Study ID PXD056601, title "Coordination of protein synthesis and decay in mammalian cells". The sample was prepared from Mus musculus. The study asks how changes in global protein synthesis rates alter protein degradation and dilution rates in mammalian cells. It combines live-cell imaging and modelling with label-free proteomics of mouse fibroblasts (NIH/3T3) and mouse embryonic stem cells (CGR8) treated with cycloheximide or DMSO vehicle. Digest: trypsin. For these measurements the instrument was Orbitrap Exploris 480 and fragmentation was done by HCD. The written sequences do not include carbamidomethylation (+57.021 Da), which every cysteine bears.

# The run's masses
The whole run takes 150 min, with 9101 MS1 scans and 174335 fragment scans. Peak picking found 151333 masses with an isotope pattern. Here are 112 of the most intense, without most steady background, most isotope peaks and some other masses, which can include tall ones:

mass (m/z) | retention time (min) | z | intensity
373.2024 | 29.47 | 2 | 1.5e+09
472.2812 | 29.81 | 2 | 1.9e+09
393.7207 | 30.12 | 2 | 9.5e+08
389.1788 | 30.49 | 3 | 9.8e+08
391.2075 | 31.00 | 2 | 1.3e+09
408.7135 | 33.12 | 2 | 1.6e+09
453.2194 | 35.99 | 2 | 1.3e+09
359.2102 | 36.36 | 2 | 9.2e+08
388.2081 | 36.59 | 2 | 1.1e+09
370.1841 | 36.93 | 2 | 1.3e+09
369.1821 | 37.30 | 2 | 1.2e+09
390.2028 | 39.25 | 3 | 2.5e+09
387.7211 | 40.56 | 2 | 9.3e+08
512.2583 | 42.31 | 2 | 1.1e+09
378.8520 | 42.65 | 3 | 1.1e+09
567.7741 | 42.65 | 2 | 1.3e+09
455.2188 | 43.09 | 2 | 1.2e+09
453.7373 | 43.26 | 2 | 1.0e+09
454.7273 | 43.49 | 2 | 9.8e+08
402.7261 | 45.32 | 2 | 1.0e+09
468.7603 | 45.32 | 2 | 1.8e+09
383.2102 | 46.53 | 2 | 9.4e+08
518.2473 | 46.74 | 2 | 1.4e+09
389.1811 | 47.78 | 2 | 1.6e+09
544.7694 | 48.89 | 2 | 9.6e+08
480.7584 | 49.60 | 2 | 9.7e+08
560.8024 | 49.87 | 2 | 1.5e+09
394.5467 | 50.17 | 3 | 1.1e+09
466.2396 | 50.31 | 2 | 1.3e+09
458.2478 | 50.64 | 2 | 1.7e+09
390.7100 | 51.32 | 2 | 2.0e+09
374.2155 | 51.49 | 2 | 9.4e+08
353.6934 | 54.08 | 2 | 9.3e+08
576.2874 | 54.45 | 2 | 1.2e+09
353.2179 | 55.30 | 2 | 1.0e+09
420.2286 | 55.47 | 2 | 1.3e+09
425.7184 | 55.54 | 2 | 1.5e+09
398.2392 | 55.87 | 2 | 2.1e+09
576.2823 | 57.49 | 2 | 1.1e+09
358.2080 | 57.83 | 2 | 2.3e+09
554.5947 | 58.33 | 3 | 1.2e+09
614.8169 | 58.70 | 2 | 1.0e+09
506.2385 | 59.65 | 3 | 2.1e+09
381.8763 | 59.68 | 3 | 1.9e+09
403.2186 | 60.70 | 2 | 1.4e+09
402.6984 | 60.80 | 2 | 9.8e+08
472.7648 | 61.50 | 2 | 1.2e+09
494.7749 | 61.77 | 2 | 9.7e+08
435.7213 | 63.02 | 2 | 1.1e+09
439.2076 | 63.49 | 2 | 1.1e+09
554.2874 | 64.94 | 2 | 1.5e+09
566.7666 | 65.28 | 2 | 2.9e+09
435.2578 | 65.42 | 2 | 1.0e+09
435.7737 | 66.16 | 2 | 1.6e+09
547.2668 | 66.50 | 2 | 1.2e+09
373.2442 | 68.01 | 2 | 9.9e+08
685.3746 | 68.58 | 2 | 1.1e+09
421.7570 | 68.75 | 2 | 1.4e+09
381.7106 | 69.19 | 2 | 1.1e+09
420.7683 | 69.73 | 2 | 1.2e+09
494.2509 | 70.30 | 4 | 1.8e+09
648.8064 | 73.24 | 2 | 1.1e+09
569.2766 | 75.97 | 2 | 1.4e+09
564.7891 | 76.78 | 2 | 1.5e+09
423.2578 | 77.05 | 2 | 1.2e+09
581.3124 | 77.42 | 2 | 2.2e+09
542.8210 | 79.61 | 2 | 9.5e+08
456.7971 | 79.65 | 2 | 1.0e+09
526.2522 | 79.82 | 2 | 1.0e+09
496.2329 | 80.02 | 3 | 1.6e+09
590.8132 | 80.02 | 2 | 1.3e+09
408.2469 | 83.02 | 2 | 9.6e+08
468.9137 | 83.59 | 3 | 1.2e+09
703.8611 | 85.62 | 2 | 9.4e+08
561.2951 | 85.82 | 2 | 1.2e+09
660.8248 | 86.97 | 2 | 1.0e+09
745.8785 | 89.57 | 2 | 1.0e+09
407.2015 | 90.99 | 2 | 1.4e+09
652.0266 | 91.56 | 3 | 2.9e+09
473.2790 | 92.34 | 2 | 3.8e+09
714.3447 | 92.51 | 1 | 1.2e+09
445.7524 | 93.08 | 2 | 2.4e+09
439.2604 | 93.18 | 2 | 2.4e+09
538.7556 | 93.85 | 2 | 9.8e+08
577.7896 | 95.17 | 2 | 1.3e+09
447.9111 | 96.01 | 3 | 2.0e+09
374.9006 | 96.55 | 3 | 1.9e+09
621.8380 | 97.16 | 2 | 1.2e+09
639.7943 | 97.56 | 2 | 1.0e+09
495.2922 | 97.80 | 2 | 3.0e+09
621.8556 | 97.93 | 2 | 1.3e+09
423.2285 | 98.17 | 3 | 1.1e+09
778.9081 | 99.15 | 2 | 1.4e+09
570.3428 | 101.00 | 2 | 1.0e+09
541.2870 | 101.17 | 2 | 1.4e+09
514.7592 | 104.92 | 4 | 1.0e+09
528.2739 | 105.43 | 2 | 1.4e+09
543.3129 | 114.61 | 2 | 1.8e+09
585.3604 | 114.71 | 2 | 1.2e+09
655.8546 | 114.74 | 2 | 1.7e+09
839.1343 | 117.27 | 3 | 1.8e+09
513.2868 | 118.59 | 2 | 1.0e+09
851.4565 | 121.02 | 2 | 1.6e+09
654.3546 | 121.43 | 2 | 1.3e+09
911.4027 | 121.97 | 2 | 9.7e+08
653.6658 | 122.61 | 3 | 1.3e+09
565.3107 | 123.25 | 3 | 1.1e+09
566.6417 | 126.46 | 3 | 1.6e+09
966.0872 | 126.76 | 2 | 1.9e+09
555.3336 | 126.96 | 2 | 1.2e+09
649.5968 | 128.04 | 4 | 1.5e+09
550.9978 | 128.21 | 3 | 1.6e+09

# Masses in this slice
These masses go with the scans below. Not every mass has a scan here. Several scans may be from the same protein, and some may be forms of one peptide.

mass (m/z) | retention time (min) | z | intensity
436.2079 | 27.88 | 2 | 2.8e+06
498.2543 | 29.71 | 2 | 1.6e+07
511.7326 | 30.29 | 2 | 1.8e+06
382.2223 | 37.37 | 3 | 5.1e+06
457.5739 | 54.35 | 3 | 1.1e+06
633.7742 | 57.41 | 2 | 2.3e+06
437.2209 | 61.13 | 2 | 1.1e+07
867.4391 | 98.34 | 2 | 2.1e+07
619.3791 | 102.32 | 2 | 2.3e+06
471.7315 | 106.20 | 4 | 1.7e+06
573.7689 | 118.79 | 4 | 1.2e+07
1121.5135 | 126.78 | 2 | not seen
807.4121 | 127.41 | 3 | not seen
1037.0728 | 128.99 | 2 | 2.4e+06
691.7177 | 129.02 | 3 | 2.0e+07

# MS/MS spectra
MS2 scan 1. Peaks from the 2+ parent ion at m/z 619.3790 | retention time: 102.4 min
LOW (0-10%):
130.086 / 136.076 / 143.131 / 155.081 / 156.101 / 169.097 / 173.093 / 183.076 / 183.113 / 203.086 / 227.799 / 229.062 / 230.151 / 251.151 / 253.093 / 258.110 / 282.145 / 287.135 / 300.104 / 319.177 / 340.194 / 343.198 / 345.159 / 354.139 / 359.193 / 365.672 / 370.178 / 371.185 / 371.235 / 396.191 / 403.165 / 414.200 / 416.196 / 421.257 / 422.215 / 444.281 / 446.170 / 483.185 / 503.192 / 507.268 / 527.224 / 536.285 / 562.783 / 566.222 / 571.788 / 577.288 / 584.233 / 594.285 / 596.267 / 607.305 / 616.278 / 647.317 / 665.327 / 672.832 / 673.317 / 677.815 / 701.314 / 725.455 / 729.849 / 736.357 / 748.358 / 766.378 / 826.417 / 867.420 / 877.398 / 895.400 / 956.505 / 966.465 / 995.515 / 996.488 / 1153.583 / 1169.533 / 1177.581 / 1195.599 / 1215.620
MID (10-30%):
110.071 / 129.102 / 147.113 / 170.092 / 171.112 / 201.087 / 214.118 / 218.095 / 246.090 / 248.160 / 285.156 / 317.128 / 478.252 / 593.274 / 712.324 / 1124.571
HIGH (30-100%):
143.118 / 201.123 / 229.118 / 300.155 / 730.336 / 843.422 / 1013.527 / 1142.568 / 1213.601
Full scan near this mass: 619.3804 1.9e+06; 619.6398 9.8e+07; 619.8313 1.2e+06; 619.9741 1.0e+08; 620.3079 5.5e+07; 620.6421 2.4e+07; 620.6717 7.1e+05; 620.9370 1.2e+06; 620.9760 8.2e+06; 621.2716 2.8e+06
Peptide: unassigned
Some peaks fit a peptide that may have been co-isolated: VEAVNMAEGIIHDTETK [z=3] - y1 147.113, b2 229.118, y2 248.160, b3 300.155, y4 478.252, y5 593.274, y6 730.336, y7 843.422, y8 956.505, y9 1013.527, y10 1142.568, y11 1213.601

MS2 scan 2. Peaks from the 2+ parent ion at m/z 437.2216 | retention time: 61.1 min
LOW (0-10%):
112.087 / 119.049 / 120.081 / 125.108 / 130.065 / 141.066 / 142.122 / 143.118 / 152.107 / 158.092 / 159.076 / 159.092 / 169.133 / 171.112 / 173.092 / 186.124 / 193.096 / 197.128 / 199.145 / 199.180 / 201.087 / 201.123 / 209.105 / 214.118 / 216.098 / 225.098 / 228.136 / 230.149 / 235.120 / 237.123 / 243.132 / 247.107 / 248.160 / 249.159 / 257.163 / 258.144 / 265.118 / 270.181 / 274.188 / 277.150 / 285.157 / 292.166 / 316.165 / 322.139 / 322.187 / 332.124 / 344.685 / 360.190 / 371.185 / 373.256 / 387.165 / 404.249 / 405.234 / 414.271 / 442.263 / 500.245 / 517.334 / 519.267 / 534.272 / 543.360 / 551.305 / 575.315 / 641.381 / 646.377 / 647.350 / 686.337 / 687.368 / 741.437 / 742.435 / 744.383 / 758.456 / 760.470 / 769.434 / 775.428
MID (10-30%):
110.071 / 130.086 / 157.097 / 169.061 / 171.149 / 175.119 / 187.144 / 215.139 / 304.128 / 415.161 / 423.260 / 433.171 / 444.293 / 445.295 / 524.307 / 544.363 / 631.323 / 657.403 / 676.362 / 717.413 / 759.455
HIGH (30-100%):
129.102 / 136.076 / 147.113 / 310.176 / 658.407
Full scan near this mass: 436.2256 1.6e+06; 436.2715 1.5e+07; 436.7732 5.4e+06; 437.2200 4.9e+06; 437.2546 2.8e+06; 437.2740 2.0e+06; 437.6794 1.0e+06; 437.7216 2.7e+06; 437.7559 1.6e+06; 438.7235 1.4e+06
Peptide: EGYTIYK [99%]
Peak annotations:
| m/z | ion |
|---|---|
| 147.113 | y1 +K |
| 310.176 | y2 +Y |
| 423.260 | y3 +I |
| 524.307 | y4 +T |
| 687.368 | y5 +Y |
| 129.102 | y1-H2O |
| 130.086 | y1-NH3 |
| 292.166 | y2-H2O |
| 169.061 | b2-H2O |
| 332.124 | b3-H2O |
| 433.171 | b4-H2O |
| 159.076 | a2 |
| 322.139 | a3 |
| 136.076 | imm(Y) |
Probably co-isolated: GVAELGVTK [z=2] - b2 157.097, b3 228.136, y2 248.160, y4 404.249, y5 517.334, y6 646.377, y7 717.413

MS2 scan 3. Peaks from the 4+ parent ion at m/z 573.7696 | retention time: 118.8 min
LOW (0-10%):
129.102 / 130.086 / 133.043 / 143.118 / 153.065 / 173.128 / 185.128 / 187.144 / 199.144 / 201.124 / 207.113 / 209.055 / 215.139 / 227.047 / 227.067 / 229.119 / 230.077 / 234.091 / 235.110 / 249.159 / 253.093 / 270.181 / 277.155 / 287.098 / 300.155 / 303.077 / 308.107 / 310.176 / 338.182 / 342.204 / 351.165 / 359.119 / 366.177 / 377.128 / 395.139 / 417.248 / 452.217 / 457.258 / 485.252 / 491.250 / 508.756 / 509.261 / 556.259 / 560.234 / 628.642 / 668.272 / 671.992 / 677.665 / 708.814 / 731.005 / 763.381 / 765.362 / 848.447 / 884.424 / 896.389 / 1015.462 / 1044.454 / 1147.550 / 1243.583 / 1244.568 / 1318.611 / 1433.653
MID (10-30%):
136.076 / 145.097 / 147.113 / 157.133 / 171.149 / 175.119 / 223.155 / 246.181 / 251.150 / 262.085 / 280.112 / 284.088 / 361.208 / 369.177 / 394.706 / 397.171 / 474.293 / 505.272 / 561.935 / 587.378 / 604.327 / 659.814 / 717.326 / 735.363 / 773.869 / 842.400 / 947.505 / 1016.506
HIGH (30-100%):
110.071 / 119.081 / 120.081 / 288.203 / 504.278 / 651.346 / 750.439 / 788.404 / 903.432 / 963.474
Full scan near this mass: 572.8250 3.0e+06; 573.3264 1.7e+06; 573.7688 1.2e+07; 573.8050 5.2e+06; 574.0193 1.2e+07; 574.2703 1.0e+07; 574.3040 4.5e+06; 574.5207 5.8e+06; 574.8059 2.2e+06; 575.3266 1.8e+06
Peptide: TCFSLHLDGNMLDHFSELR [99%]
Peak annotations:
| m/z | ion |
|---|---|
| 175.119 | y1 +R |
| 288.203 | y2 +L |
| 417.248 | y3 +E |
| 504.278 | y4 +S |
| 651.346 | y5 +F |
| 788.404 | y6 +H |
| 394.706 | y6++ |
| 903.432 | y7 +D |
| 452.217 | y7++ |
| 1016.506 | y8 +L |
| 508.756 | y8++ |
| 1147.550 | y9 +M |
| 1318.611 | y11 +GN |
| 659.814 | y11++ |
| 1433.653 | y12 +D |
| 717.326 | y12++ |
| 773.869 | y13++ +L |
| 842.400 | y14++ +H |
| 561.935 | y14+++ |
| 628.642 | y16+++ +SL |
| 677.665 | y17+++ +F |
| 731.005 | y18+++ +C |
| 262.085 | b2 +TC |
| 1243.583 | y10-H2O |
| 1244.568 | y10-NH3 |
| 708.814 | y12-NH3++ |
| 765.362 | y13-NH3++ |
| 234.091 | a2 |
| 173.128 | internal SL-CO |
| 201.124 | internal SL |
| 207.113 | internal FS-CO |
| 223.155 | internal LH-CO |
| 229.119 | internal LD |
| 235.110 | internal FS |
| 251.150 | internal LH |
| 253.093 | internal DH |
| 280.112 | internal CF-CO |
| 287.098 | internal DGN |
| 308.107 | internal CF |
| 338.182 | internal SLH |
| 366.177 | internal HLD |
| 377.128 | internal CFS-H2O |
| 395.139 | internal CFS |
| 485.252 | internal FSLH |
| 110.071 | imm(H) |
| 120.081 | imm(F) |
| 133.043 | imm(C(cam)) |
| 509.261 | y8++ isotope |

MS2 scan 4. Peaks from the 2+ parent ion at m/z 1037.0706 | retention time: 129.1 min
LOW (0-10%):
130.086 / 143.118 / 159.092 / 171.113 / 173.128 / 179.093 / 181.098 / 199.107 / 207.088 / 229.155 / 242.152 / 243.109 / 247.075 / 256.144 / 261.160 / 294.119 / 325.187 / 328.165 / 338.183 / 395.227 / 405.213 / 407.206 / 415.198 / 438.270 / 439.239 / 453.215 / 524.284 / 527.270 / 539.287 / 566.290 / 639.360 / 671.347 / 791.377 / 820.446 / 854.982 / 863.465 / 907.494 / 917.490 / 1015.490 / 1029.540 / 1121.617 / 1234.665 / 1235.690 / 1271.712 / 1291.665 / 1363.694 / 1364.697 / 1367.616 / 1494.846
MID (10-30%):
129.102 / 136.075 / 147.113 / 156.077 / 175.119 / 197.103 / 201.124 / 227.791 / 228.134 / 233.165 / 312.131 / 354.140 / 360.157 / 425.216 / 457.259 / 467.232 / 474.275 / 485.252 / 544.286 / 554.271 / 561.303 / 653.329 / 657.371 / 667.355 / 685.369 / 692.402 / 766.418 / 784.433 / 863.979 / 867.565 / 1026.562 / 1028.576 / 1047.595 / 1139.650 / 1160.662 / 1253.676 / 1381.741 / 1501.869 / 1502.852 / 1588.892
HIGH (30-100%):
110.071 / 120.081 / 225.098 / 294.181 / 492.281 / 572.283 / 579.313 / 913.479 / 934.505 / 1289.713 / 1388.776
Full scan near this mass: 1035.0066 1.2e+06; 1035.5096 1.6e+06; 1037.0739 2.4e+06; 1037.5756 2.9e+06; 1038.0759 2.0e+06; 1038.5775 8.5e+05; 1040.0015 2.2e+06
Peptide: FLSHSLVELLNQISPTFK [99%]
Peak annotations:
| m/z | ion |
|---|---|
| 147.113 | y1 +K |
| 294.181 | y2 +F |
| 395.227 | y3 +T |
| 492.281 | y4 +P |
| 579.313 | y5 +S |
| 692.402 | y6 +I |
| 820.446 | y7 +Q |
| 934.505 | y8 +N |
| 1047.595 | y9 +L |
| 1160.662 | y10 +L |
| 1289.713 | y11 +E |
| 1388.776 | y12 +V |
| 1501.869 | y13 +L |
| 1588.892 | y14 +S |
| 863.465 | y15++ +H |
| 261.160 | b2 +FL |
| 485.252 | b4 +SH |
| 572.283 | b5 +S |
| 685.369 | b6 +L |
| 784.433 | b7 +V |
| 913.479 | b8 +E |
| 1026.562 | b9 +L |
| 1139.650 | b10 +L |
| 1253.676 | b11 +N |
| 1381.741 | b12 +Q |
| 1494.846 | b13 +I |
| 129.102 | y1-H2O |
| 130.086 | y1-NH3 |
| 474.275 | y4-H2O |
| 561.303 | y5-H2O |
| 917.490 | y8-NH3 |
| 1271.712 | y11-H2O |
| 854.982 | y15-NH3++ |
| 467.232 | b4-H2O |
| 554.271 | b5-H2O |
| 667.355 | b6-H2O |
| 766.418 | b7-H2O |
| 1121.617 | b10-H2O |
| 1235.690 | b11-H2O |
| 1364.697 | b12-NH3 |
| 233.165 | a2 |
| 457.259 | a4 |
| 544.286 | a5 |
| 657.371 | a6 |
| 1028.576 | parent-NH3++ |
| 171.113 | internal PT-CO |
| 173.128 | internal LS-CO |
| 181.098 | internal PT-H2O |
| 197.103 | internal SH-CO |
| 199.107 | internal PT |
| 201.124 | internal LS |
| 207.088 | internal SH-H2O |
| 225.098 | internal SH |
| 228.134 | internal LN |
| 242.152 | internal QI |
| 243.109 | internal NQ |
| 294.119 | internal SHS-H2O |
| 312.131 | internal SHS |
| 338.183 | internal LSH |
| 425.216 | internal LSHS |
| 110.071 | imm(H) |
| 120.081 | imm(F) |

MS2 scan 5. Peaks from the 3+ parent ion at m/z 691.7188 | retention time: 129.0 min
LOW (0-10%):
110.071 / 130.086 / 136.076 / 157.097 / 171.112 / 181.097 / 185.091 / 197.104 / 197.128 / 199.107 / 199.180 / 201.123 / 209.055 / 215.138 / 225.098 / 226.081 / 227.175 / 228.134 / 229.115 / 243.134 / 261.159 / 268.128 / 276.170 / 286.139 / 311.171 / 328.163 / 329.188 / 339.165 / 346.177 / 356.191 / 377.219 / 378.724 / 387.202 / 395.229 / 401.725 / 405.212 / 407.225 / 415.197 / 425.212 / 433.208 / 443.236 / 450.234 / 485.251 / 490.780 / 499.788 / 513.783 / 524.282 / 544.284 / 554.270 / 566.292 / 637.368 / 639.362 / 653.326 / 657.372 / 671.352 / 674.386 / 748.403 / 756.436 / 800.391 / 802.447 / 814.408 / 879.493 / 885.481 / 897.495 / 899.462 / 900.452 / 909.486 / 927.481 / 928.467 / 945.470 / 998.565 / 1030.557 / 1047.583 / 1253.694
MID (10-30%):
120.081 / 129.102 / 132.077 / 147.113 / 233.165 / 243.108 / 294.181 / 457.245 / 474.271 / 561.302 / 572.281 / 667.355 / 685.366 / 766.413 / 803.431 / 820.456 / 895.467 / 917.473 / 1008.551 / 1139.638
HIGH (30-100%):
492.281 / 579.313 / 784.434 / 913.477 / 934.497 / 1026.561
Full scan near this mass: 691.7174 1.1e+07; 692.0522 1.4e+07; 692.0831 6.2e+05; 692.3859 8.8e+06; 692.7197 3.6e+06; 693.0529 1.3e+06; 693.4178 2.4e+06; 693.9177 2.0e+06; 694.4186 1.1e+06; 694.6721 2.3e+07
Same neutral mass as scan 4, at another charge and at about the same time. The peaks in common include scan 4's y1, y2, y3, y4, y5, y7, y8 and y9.
Peptide: FLSHSLVELLNQISPTFK [99%]
Peak annotations:
| m/z | ion |
|---|---|
| 147.113 | y1 +K |
| 294.181 | y2 +F |
| 395.229 | y3 +T |
| 492.281 | y4 +P |
| 579.313 | y5 +S |
| 820.456 | y7 +QI |
| 934.497 | y8 +N |
| 1047.583 | y9 +L |
| 261.159 | b2 +FL |
| 485.251 | b4 +SH |
| 572.281 | b5 +S |
| 685.366 | b6 +L |
| 784.434 | b7 +V |
| 913.477 | b8 +E |
| 457.245 | b8++ |
| 1026.561 | b9 +L |
| 513.783 | b9++ |
| 1139.638 | b10 +L |
| 1253.694 | b11 +N |
| 129.102 | y1-H2O |
| 130.086 | y1-NH3 |
| 276.170 | y2-H2O |
| 377.219 | y3-H2O |
| 474.271 | y4-H2O |
| 561.302 | y5-H2O |
| 674.386 | y6-H2O |
| 802.447 | y7-H2O |
| 803.431 | y7-NH3 |
| 401.725 | y7-H2O++ |
| 917.473 | y8-NH3 |
| 1030.557 | y9-NH3 |
| 554.270 | b5-H2O |
| 667.355 | b6-H2O |
| 895.467 | b8-H2O |
| 1008.551 | b9-H2O |
| 233.165 | a2 |
| 544.284 | a5 |
| 657.372 | a6 |
| 756.436 | a7 |
| 885.481 | a8 |
| 998.565 | a9 |
| 157.097 | internal SP-CO |
| 171.112 | internal PT-CO |
| 181.097 | internal PT-H2O |
| 185.091 | internal SP |
| 197.104 | internal SH-CO |
| 199.107 | internal PT |
| 199.180 | internal LL-CO |
| 201.123 | internal LS |
| 215.138 | internal EL-CO |
| 225.098 | internal SH |
| 227.175 | internal LL |
| 228.134 | internal LN |
| 243.108 | internal NQ |
| 243.134 | internal EL |
| 268.128 | internal SPT-H2O |
| 286.139 | internal SPT |
| 328.163 | internal PTF-H2O |
| 346.177 | internal PTF |
| 356.191 | internal LNQ |
| 425.212 | internal LSHS |
| 433.208 | internal SPTF |
| 110.071 | imm(H) |
| 120.081 | imm(F) |

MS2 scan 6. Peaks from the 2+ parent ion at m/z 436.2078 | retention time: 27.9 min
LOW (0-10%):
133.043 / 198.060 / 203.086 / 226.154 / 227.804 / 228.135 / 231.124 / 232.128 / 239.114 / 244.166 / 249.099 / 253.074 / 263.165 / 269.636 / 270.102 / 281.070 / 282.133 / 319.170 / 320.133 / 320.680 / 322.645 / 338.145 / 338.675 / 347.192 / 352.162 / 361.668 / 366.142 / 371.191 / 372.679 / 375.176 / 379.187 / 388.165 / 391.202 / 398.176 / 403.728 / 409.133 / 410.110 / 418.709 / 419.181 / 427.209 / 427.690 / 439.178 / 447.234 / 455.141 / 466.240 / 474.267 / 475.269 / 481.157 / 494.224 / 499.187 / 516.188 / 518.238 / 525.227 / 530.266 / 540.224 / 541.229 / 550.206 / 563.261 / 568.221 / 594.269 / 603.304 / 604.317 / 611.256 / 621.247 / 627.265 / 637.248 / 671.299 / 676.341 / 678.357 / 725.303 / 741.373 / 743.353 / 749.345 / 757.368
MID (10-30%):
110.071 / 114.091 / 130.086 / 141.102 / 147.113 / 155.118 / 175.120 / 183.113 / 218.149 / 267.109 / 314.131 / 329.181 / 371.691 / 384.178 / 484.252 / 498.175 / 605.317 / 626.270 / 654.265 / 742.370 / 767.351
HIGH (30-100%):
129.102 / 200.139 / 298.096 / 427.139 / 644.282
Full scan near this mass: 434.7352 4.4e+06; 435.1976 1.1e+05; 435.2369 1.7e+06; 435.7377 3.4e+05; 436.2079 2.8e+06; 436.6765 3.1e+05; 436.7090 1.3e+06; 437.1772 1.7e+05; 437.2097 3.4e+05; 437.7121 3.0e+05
Peptide: NICHEAK [99%]
Peak annotations:
| m/z | ion |
|---|---|
| 147.113 | y1 +K |
| 218.149 | y2 +A |
| 347.192 | y3 +E |
| 484.252 | y4 +H |
| 644.282 | y5 +C |
| 322.645 | y5++ |
| 757.368 | y6 +I |
| 379.187 | y6++ |
| 228.135 | b2 +NI |
| 388.165 | b3 +C |
| 525.227 | b4 +H |
| 654.265 | b5 +E |
| 725.303 | b6 +A |
| 129.102 | y1-H2O |
| 130.086 | y1-NH3 |
| 329.181 | y3-H2O |
| 466.240 | y4-H2O |
| 626.270 | y5-H2O |
| 314.131 | y5-NH3++ |
| 200.139 | a2 |
| 427.690 | parent-NH3++ |
| 239.114 | internal HE-CO |
| 249.099 | internal HE-H2O |
| 267.109 | internal HE |
| 270.102 | internal CH-CO |
| 298.096 | internal CH |
| 320.133 | internal HEA-H2O |
| 338.145 | internal HEA |
| 427.139 | internal CHE |
| 498.175 | internal CHEA |
| 540.224 | internal ICHE |
| 110.071 | imm(H) |
| 133.043 | imm(C(cam)) |

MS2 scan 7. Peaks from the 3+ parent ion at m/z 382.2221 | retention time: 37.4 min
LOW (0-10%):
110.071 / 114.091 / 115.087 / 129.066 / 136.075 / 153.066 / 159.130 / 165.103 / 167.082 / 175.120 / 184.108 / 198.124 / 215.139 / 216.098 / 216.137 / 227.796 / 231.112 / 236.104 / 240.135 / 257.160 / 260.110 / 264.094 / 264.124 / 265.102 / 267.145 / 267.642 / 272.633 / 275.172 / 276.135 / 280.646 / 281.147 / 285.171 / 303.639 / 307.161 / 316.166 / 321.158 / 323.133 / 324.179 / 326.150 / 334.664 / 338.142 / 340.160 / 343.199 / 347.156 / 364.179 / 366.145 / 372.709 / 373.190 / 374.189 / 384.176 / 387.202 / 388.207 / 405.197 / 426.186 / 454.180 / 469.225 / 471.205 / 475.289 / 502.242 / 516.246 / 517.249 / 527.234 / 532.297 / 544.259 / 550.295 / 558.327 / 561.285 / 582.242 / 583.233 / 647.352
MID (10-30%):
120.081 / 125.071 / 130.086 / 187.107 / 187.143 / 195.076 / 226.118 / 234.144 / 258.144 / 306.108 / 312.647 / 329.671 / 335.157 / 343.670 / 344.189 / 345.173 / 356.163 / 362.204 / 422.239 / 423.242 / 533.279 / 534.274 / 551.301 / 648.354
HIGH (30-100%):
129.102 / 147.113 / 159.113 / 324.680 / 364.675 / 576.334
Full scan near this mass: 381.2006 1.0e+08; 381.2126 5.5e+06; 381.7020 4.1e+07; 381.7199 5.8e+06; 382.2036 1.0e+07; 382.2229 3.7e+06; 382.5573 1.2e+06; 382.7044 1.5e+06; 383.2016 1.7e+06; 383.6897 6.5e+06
Peptide: LAALQLMQQK picked at isotope +1 [30%]
Peak annotations:
| m/z | ion |
|---|---|
| 147.113 | y1 +K |
| 275.172 | y2 +Q |
| 534.274 | y4 +MQ |
| 267.642 | y4++ |
| 647.352 | y5 +L |
| 324.179 | y5++ |
| 388.207 | y6++ +Q |
| 129.102 | y1-H2O |
| 130.086 | y1-NH3 |
| 257.160 | y2-H2O |
| 258.144 | y2-NH3 |
| 517.249 | y4-NH3 |
| 324.680 | y5++ isotope |
| 648.354 | y5 isotope |

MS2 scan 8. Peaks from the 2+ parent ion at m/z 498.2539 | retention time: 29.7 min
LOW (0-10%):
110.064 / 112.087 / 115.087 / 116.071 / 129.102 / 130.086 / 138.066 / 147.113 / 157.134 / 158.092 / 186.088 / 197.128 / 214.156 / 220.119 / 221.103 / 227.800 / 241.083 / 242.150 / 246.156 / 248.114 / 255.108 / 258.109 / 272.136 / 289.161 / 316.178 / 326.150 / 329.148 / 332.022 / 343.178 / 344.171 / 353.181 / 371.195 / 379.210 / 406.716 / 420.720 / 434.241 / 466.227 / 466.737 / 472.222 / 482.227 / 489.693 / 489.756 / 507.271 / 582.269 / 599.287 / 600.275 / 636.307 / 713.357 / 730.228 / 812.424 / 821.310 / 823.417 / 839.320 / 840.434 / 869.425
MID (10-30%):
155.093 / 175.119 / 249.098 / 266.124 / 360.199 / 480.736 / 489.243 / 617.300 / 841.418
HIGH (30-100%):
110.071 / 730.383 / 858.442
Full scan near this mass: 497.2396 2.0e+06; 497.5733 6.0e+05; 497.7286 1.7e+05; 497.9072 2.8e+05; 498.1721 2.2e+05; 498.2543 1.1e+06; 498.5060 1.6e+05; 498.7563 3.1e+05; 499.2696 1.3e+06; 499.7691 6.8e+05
Peptide: HQLQEANR [99%]
Peak annotations:
| m/z | ion |
|---|---|
| 175.119 | y1 +R |
| 289.161 | y2 +N |
| 360.199 | y3 +A |
| 489.243 | y4 +E |
| 617.300 | y5 +Q |
| 730.383 | y6 +L |
| 858.442 | y7 +Q |
| 266.124 | b2 +HQ |
| 379.210 | b3 +L |
| 507.271 | b4 +Q |
| 636.307 | b5 +E |
| 158.092 | y1-NH3 |
| 272.136 | y2-NH3 |
| 599.287 | y5-H2O |
| 600.275 | y5-NH3 |
| 713.357 | y6-NH3 |
| 840.434 | y7-H2O |
| 841.418 | y7-NH3 |
| 420.720 | y7-H2O++ |
| 248.114 | b2-H2O |
| 249.098 | b2-NH3 |
| 186.088 | internal AN |
| 214.156 | internal QL-CO |
| 242.150 | internal QL |
| 258.109 | internal QE |
| 329.148 | internal QEA |
| 353.181 | internal LQE-H2O |
| 371.195 | internal LQE |
| 110.071 | imm(H) |
| 112.087 | imm(R-NH3) |

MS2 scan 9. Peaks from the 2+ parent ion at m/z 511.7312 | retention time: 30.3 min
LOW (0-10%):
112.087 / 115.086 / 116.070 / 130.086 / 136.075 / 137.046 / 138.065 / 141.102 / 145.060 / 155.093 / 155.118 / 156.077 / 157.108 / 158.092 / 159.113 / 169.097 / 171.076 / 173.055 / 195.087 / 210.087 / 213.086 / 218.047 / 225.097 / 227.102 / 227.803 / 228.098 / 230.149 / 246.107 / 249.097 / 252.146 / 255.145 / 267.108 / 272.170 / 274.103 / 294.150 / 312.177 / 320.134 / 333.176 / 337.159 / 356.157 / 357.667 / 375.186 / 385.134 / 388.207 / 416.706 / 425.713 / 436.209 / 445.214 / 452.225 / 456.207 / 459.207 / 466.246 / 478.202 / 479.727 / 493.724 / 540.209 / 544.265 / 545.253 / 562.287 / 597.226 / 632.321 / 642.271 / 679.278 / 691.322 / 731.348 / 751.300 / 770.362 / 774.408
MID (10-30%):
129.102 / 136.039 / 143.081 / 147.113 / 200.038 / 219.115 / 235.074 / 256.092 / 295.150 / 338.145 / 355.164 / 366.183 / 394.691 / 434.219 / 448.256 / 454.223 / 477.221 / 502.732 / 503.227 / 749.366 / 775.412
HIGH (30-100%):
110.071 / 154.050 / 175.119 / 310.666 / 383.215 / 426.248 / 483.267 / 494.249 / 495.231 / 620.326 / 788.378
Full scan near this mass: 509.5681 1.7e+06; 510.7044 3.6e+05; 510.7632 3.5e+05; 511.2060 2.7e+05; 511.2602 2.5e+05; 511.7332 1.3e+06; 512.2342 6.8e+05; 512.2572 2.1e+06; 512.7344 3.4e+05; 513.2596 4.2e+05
Peptide: DGTEHGPGPR [90%]
Peak annotations:
| m/z | ion |
|---|---|
| 175.119 | y1 +R |
| 272.170 | y2 +P |
| 426.248 | y4 +PG |
| 483.267 | y5 +G |
| 620.326 | y6 +H |
| 310.666 | y6++ |
| 749.366 | y7 +E |
| 375.186 | y7++ |
| 425.713 | y8++ +T |
| 454.223 | y9++ +G |
| 173.055 | b2 +DG |
| 274.103 | b3 +T |
| 540.209 | b5 +EH |
| 597.226 | b6 +G |
| 751.300 | b8 +PG |
| 157.108 | y1-H2O |
| 158.092 | y1-NH3 |
| 255.145 | y2-NH3 |
| 466.246 | y5-NH3 |
| 366.183 | y7-H2O++ |
| 416.706 | y8-H2O++ |
| 445.214 | y9-H2O++ |
| 256.092 | b3-H2O |
| 385.134 | b4-H2O |
| 145.060 | a2 |
| 246.107 | a3 |
| 502.732 | parent-H2O++ |
| 503.227 | parent-NH3++ |
| 195.087 | internal HG |
| 249.097 | internal EH-H2O |
| 267.108 | internal EH |
| 110.071 | imm(H) |
| 112.087 | imm(R-NH3) |
Probably co-isolated: SM[Oxidation]PEQTGEK [z=2] - y1 147.113, b2 235.074, y3 333.176, y5 562.287, y6 691.322, y7 788.378

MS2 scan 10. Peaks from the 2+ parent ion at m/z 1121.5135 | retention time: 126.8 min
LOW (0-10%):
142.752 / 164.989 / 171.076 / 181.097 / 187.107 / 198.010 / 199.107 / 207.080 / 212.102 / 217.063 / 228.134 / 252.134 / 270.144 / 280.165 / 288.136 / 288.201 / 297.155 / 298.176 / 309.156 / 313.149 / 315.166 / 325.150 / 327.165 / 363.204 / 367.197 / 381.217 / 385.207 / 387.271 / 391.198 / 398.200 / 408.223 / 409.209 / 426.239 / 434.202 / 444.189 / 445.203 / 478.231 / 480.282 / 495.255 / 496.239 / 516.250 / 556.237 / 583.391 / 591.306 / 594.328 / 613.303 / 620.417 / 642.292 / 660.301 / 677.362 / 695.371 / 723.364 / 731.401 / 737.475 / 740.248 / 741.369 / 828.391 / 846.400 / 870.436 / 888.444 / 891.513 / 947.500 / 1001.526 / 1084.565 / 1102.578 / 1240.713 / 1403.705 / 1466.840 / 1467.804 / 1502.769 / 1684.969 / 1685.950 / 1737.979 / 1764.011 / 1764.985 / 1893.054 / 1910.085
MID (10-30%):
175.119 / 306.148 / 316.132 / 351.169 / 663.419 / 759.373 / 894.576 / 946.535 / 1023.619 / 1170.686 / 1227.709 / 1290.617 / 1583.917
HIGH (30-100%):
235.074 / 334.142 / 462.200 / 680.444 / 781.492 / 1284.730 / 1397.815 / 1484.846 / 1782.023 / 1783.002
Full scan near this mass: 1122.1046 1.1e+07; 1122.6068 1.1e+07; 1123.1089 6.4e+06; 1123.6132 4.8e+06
Peptide: DCTEYAVLPMDGATLAEVMR [55%]
Peak annotations:
| m/z | ion |
|---|---|
| 175.119 | y1 +R |
| 947.500 | y9 |
| 1290.617 | y12 +PMD |
| 1403.705 | y13 +L |
| 1502.769 | y14 +V |
| 740.248 | b6 |
Probably co-isolated: M[Oxidation]SVQPTVSLGGFEITPPVVLR [z=2] - b2 235.074, y2 288.201, b3 334.142, y3 387.271, b4 462.200, y5 583.391, b6 660.301, y6 680.444, b7 759.373, y7 781.492, b8 846.400, y8 894.576, y9 1023.619, y10 1170.686, y11 1227.709, y12 1284.730, y13 1397.815, y14 1484.846, y15 1583.917, y16 1684.969, y17 1782.023

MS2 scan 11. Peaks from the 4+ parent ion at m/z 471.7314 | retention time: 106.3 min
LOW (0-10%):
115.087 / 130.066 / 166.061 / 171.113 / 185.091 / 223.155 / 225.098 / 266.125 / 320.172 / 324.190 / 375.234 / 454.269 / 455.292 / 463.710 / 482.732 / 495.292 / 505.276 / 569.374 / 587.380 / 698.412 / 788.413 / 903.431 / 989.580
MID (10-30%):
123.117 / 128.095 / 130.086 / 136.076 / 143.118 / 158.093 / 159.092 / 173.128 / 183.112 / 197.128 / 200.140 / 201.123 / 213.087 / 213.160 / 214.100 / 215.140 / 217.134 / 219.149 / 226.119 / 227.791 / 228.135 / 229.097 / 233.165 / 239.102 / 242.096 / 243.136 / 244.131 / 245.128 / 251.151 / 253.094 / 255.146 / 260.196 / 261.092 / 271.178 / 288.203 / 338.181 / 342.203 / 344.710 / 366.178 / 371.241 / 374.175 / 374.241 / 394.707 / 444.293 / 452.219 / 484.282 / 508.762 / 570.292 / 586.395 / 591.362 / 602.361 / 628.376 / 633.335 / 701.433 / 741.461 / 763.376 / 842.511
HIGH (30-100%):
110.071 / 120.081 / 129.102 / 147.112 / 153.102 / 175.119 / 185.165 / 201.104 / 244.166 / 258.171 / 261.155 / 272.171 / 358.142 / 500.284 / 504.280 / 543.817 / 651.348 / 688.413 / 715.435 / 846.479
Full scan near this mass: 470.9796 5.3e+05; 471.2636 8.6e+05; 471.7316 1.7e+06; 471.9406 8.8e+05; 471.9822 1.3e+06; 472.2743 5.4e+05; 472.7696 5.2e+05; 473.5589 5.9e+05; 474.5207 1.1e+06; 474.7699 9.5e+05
Relative to scan 3, this peptide measures about 408.15 Da lighter. The peaks in common include scan 3's y2, y4, y5, y6, y6++, y7, y7++ and y8++.
Peptide: SLHLDGNMLDHFSELR [99%]
Peak annotations:
| m/z | ion |
|---|---|
| 175.119 | y1 +R |
| 288.203 | y2 +L |
| 504.280 | y4 +SE |
| 651.348 | y5 +F |
| 788.413 | y6 +H |
| 394.707 | y6++ |
| 903.431 | y7 +D |
| 452.219 | y7++ |
| 508.762 | y8++ +L |
| 201.123 | b2 +SL |
| 338.181 | b3 +H |
| 158.093 | y1-NH3 |
| 271.178 | y2-NH3 |
| 244.131 | y4-NH3++ |
| 633.335 | y5-H2O |
| 183.112 | b2-H2O |
| 320.172 | b3-H2O |
| 217.134 | b4-H2O++ |
| 482.732 | b9-NH3++ |
| 173.128 | a2 |
| 366.178 | internal HLD |
| 110.071 | imm(H) |
| 120.081 | imm(F) |

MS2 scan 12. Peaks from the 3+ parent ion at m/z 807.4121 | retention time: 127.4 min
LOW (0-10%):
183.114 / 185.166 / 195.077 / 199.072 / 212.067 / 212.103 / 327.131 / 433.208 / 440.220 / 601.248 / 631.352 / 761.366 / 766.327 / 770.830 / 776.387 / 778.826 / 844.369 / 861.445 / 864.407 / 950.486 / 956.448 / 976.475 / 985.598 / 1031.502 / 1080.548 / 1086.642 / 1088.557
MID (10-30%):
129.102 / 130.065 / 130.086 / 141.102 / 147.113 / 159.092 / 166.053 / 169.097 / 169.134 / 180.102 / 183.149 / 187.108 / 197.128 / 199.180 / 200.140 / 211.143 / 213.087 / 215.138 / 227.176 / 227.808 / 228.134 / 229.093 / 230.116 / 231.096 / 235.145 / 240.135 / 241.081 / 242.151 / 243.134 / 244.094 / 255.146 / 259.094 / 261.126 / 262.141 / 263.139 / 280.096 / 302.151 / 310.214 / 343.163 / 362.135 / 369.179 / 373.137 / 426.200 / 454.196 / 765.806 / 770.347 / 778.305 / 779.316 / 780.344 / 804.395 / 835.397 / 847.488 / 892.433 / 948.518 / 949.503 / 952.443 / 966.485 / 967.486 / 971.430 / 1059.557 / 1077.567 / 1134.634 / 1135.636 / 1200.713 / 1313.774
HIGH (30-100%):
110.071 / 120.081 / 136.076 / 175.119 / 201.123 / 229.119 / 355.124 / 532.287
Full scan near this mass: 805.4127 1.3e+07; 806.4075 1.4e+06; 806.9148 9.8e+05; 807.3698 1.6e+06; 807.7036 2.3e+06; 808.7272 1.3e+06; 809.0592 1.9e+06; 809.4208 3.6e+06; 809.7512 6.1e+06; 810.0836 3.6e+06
Peptide: DLLQTELSGFLDVQKDADAVDK [90%]
Peak annotations:
| m/z | ion |
|---|---|
| 147.113 | y1 +K |
| 262.141 | y2 +D |
| 1088.557 | y10 |
| 804.395 | y15++ |
| 229.119 | b2 +DL |
| 129.102 | y1-H2O |
| 130.086 | y1-NH3 |
| 967.486 | y18-NH3++ |
| 1031.502 | y19-NH3++ |
| 201.123 | a2 |
| 120.081 | imm(F) |

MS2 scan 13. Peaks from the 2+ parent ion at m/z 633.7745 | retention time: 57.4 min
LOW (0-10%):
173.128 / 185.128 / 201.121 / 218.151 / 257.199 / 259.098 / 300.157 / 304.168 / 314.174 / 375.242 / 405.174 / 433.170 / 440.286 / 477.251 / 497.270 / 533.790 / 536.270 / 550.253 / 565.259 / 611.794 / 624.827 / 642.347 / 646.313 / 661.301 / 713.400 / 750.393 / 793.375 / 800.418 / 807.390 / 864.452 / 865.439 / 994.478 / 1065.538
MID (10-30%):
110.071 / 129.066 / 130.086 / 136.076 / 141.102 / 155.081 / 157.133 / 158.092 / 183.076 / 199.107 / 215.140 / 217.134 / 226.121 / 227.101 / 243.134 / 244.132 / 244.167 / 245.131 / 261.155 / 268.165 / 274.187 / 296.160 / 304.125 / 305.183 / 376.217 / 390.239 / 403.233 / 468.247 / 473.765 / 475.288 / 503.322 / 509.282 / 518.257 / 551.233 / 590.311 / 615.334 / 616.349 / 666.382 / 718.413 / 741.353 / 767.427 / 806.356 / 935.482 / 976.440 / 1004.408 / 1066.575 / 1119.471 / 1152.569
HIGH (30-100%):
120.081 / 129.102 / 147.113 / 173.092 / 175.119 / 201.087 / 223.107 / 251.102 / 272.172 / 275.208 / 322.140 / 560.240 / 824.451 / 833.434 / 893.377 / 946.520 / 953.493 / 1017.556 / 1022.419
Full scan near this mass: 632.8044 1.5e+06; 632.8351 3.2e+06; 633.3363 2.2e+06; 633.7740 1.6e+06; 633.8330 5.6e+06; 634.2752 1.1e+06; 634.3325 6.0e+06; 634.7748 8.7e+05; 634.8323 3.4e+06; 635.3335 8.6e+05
Peptide: FPESCQDEVR [99%]
Peak annotations:
| m/z | ion |
|---|---|
| 175.119 | y1 +R |
| 274.187 | y2 +V |
| 403.233 | y3 +E |
| 518.257 | y4 +D |
| 646.313 | y5 +Q |
| 893.377 | y7 +SC |
| 1022.419 | y8 +E |
| 1119.471 | y9 +P |
| 560.240 | y9++ |
| 245.131 | b2 +FP |
| 158.092 | y1-NH3 |
| 1004.408 | y8-H2O |
| 551.233 | y9-H2O++ |
| 217.134 | a2 |
| 120.081 | imm(F) |
Probably co-isolated: SYALDKDVASAK [z=2] - y1 147.113, y2 218.151, b2 251.102, y3 305.183, b3 322.140, y4 376.217, y5 475.288, b5 550.253, y6 590.311, y7 718.413, b7 793.375, y8 833.434, y9 946.520, y10 1017.556

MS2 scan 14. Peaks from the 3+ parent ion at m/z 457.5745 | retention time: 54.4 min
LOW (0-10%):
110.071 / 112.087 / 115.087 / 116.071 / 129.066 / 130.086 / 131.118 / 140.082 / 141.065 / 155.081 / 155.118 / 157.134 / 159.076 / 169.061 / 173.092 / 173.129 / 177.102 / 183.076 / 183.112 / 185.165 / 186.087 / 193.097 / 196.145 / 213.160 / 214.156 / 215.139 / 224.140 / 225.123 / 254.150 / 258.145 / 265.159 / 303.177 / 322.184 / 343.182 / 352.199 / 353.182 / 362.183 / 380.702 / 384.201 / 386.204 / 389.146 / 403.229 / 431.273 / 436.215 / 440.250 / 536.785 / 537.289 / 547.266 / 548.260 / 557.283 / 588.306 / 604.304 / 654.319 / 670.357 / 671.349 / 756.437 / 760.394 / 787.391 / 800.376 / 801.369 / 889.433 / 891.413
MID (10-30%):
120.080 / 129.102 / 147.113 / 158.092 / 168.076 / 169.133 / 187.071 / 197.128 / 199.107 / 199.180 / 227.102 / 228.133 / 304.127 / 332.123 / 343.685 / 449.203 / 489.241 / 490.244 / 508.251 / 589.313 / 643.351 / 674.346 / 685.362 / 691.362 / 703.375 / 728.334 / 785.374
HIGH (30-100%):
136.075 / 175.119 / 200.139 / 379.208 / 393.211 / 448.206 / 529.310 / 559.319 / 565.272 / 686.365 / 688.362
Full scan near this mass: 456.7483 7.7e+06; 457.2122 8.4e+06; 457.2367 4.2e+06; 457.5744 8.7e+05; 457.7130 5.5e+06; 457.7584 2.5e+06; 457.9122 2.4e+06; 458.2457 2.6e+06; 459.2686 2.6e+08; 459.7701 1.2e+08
Peptide: no peptide assigned

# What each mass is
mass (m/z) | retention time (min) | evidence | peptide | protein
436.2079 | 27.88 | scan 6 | NICHEAK | Cluh
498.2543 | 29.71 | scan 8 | HQLQEANR | Cluh
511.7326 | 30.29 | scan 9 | DGTEHGPGPR | Mepce
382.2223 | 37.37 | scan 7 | LAALQLMQQK picked at isotope +1 (only a guess) | Cluh, if the peptide is right
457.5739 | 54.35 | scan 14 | not assigned | -
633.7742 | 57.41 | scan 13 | FPESCQDEVR | Cluh
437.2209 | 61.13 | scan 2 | EGYTIYK | Cluh
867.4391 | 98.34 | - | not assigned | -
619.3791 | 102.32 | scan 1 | not assigned | -
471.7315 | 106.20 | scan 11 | SLHLDGNMLDHFSELR | Cluh
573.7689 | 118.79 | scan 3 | TCFSLHLDGNMLDHFSELR | Cluh
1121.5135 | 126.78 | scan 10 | DCTEYAVLPMDGATLAEVMR (uncertain) | Cluh, if the peptide is right
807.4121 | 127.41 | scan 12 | DLLQTELSGFLDVQKDADAVDK | S100a1
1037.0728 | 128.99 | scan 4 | FLSHSLVELLNQISPTFK | Cluh
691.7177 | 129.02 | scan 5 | FLSHSLVELLNQISPTFK | Cluh

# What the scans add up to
- Scans 2, 3, 4, 5, 6, 8, 11 and 13: 7 peptides of Clustered mitochondria protein homolog (Cluh, Q5SW19). These scans cover residues 87-105, 277-294, 730-739, 899-905, 1173-1179 and 1266-1273 of its 1315 residues. Scans 7 and 10 may belong here too.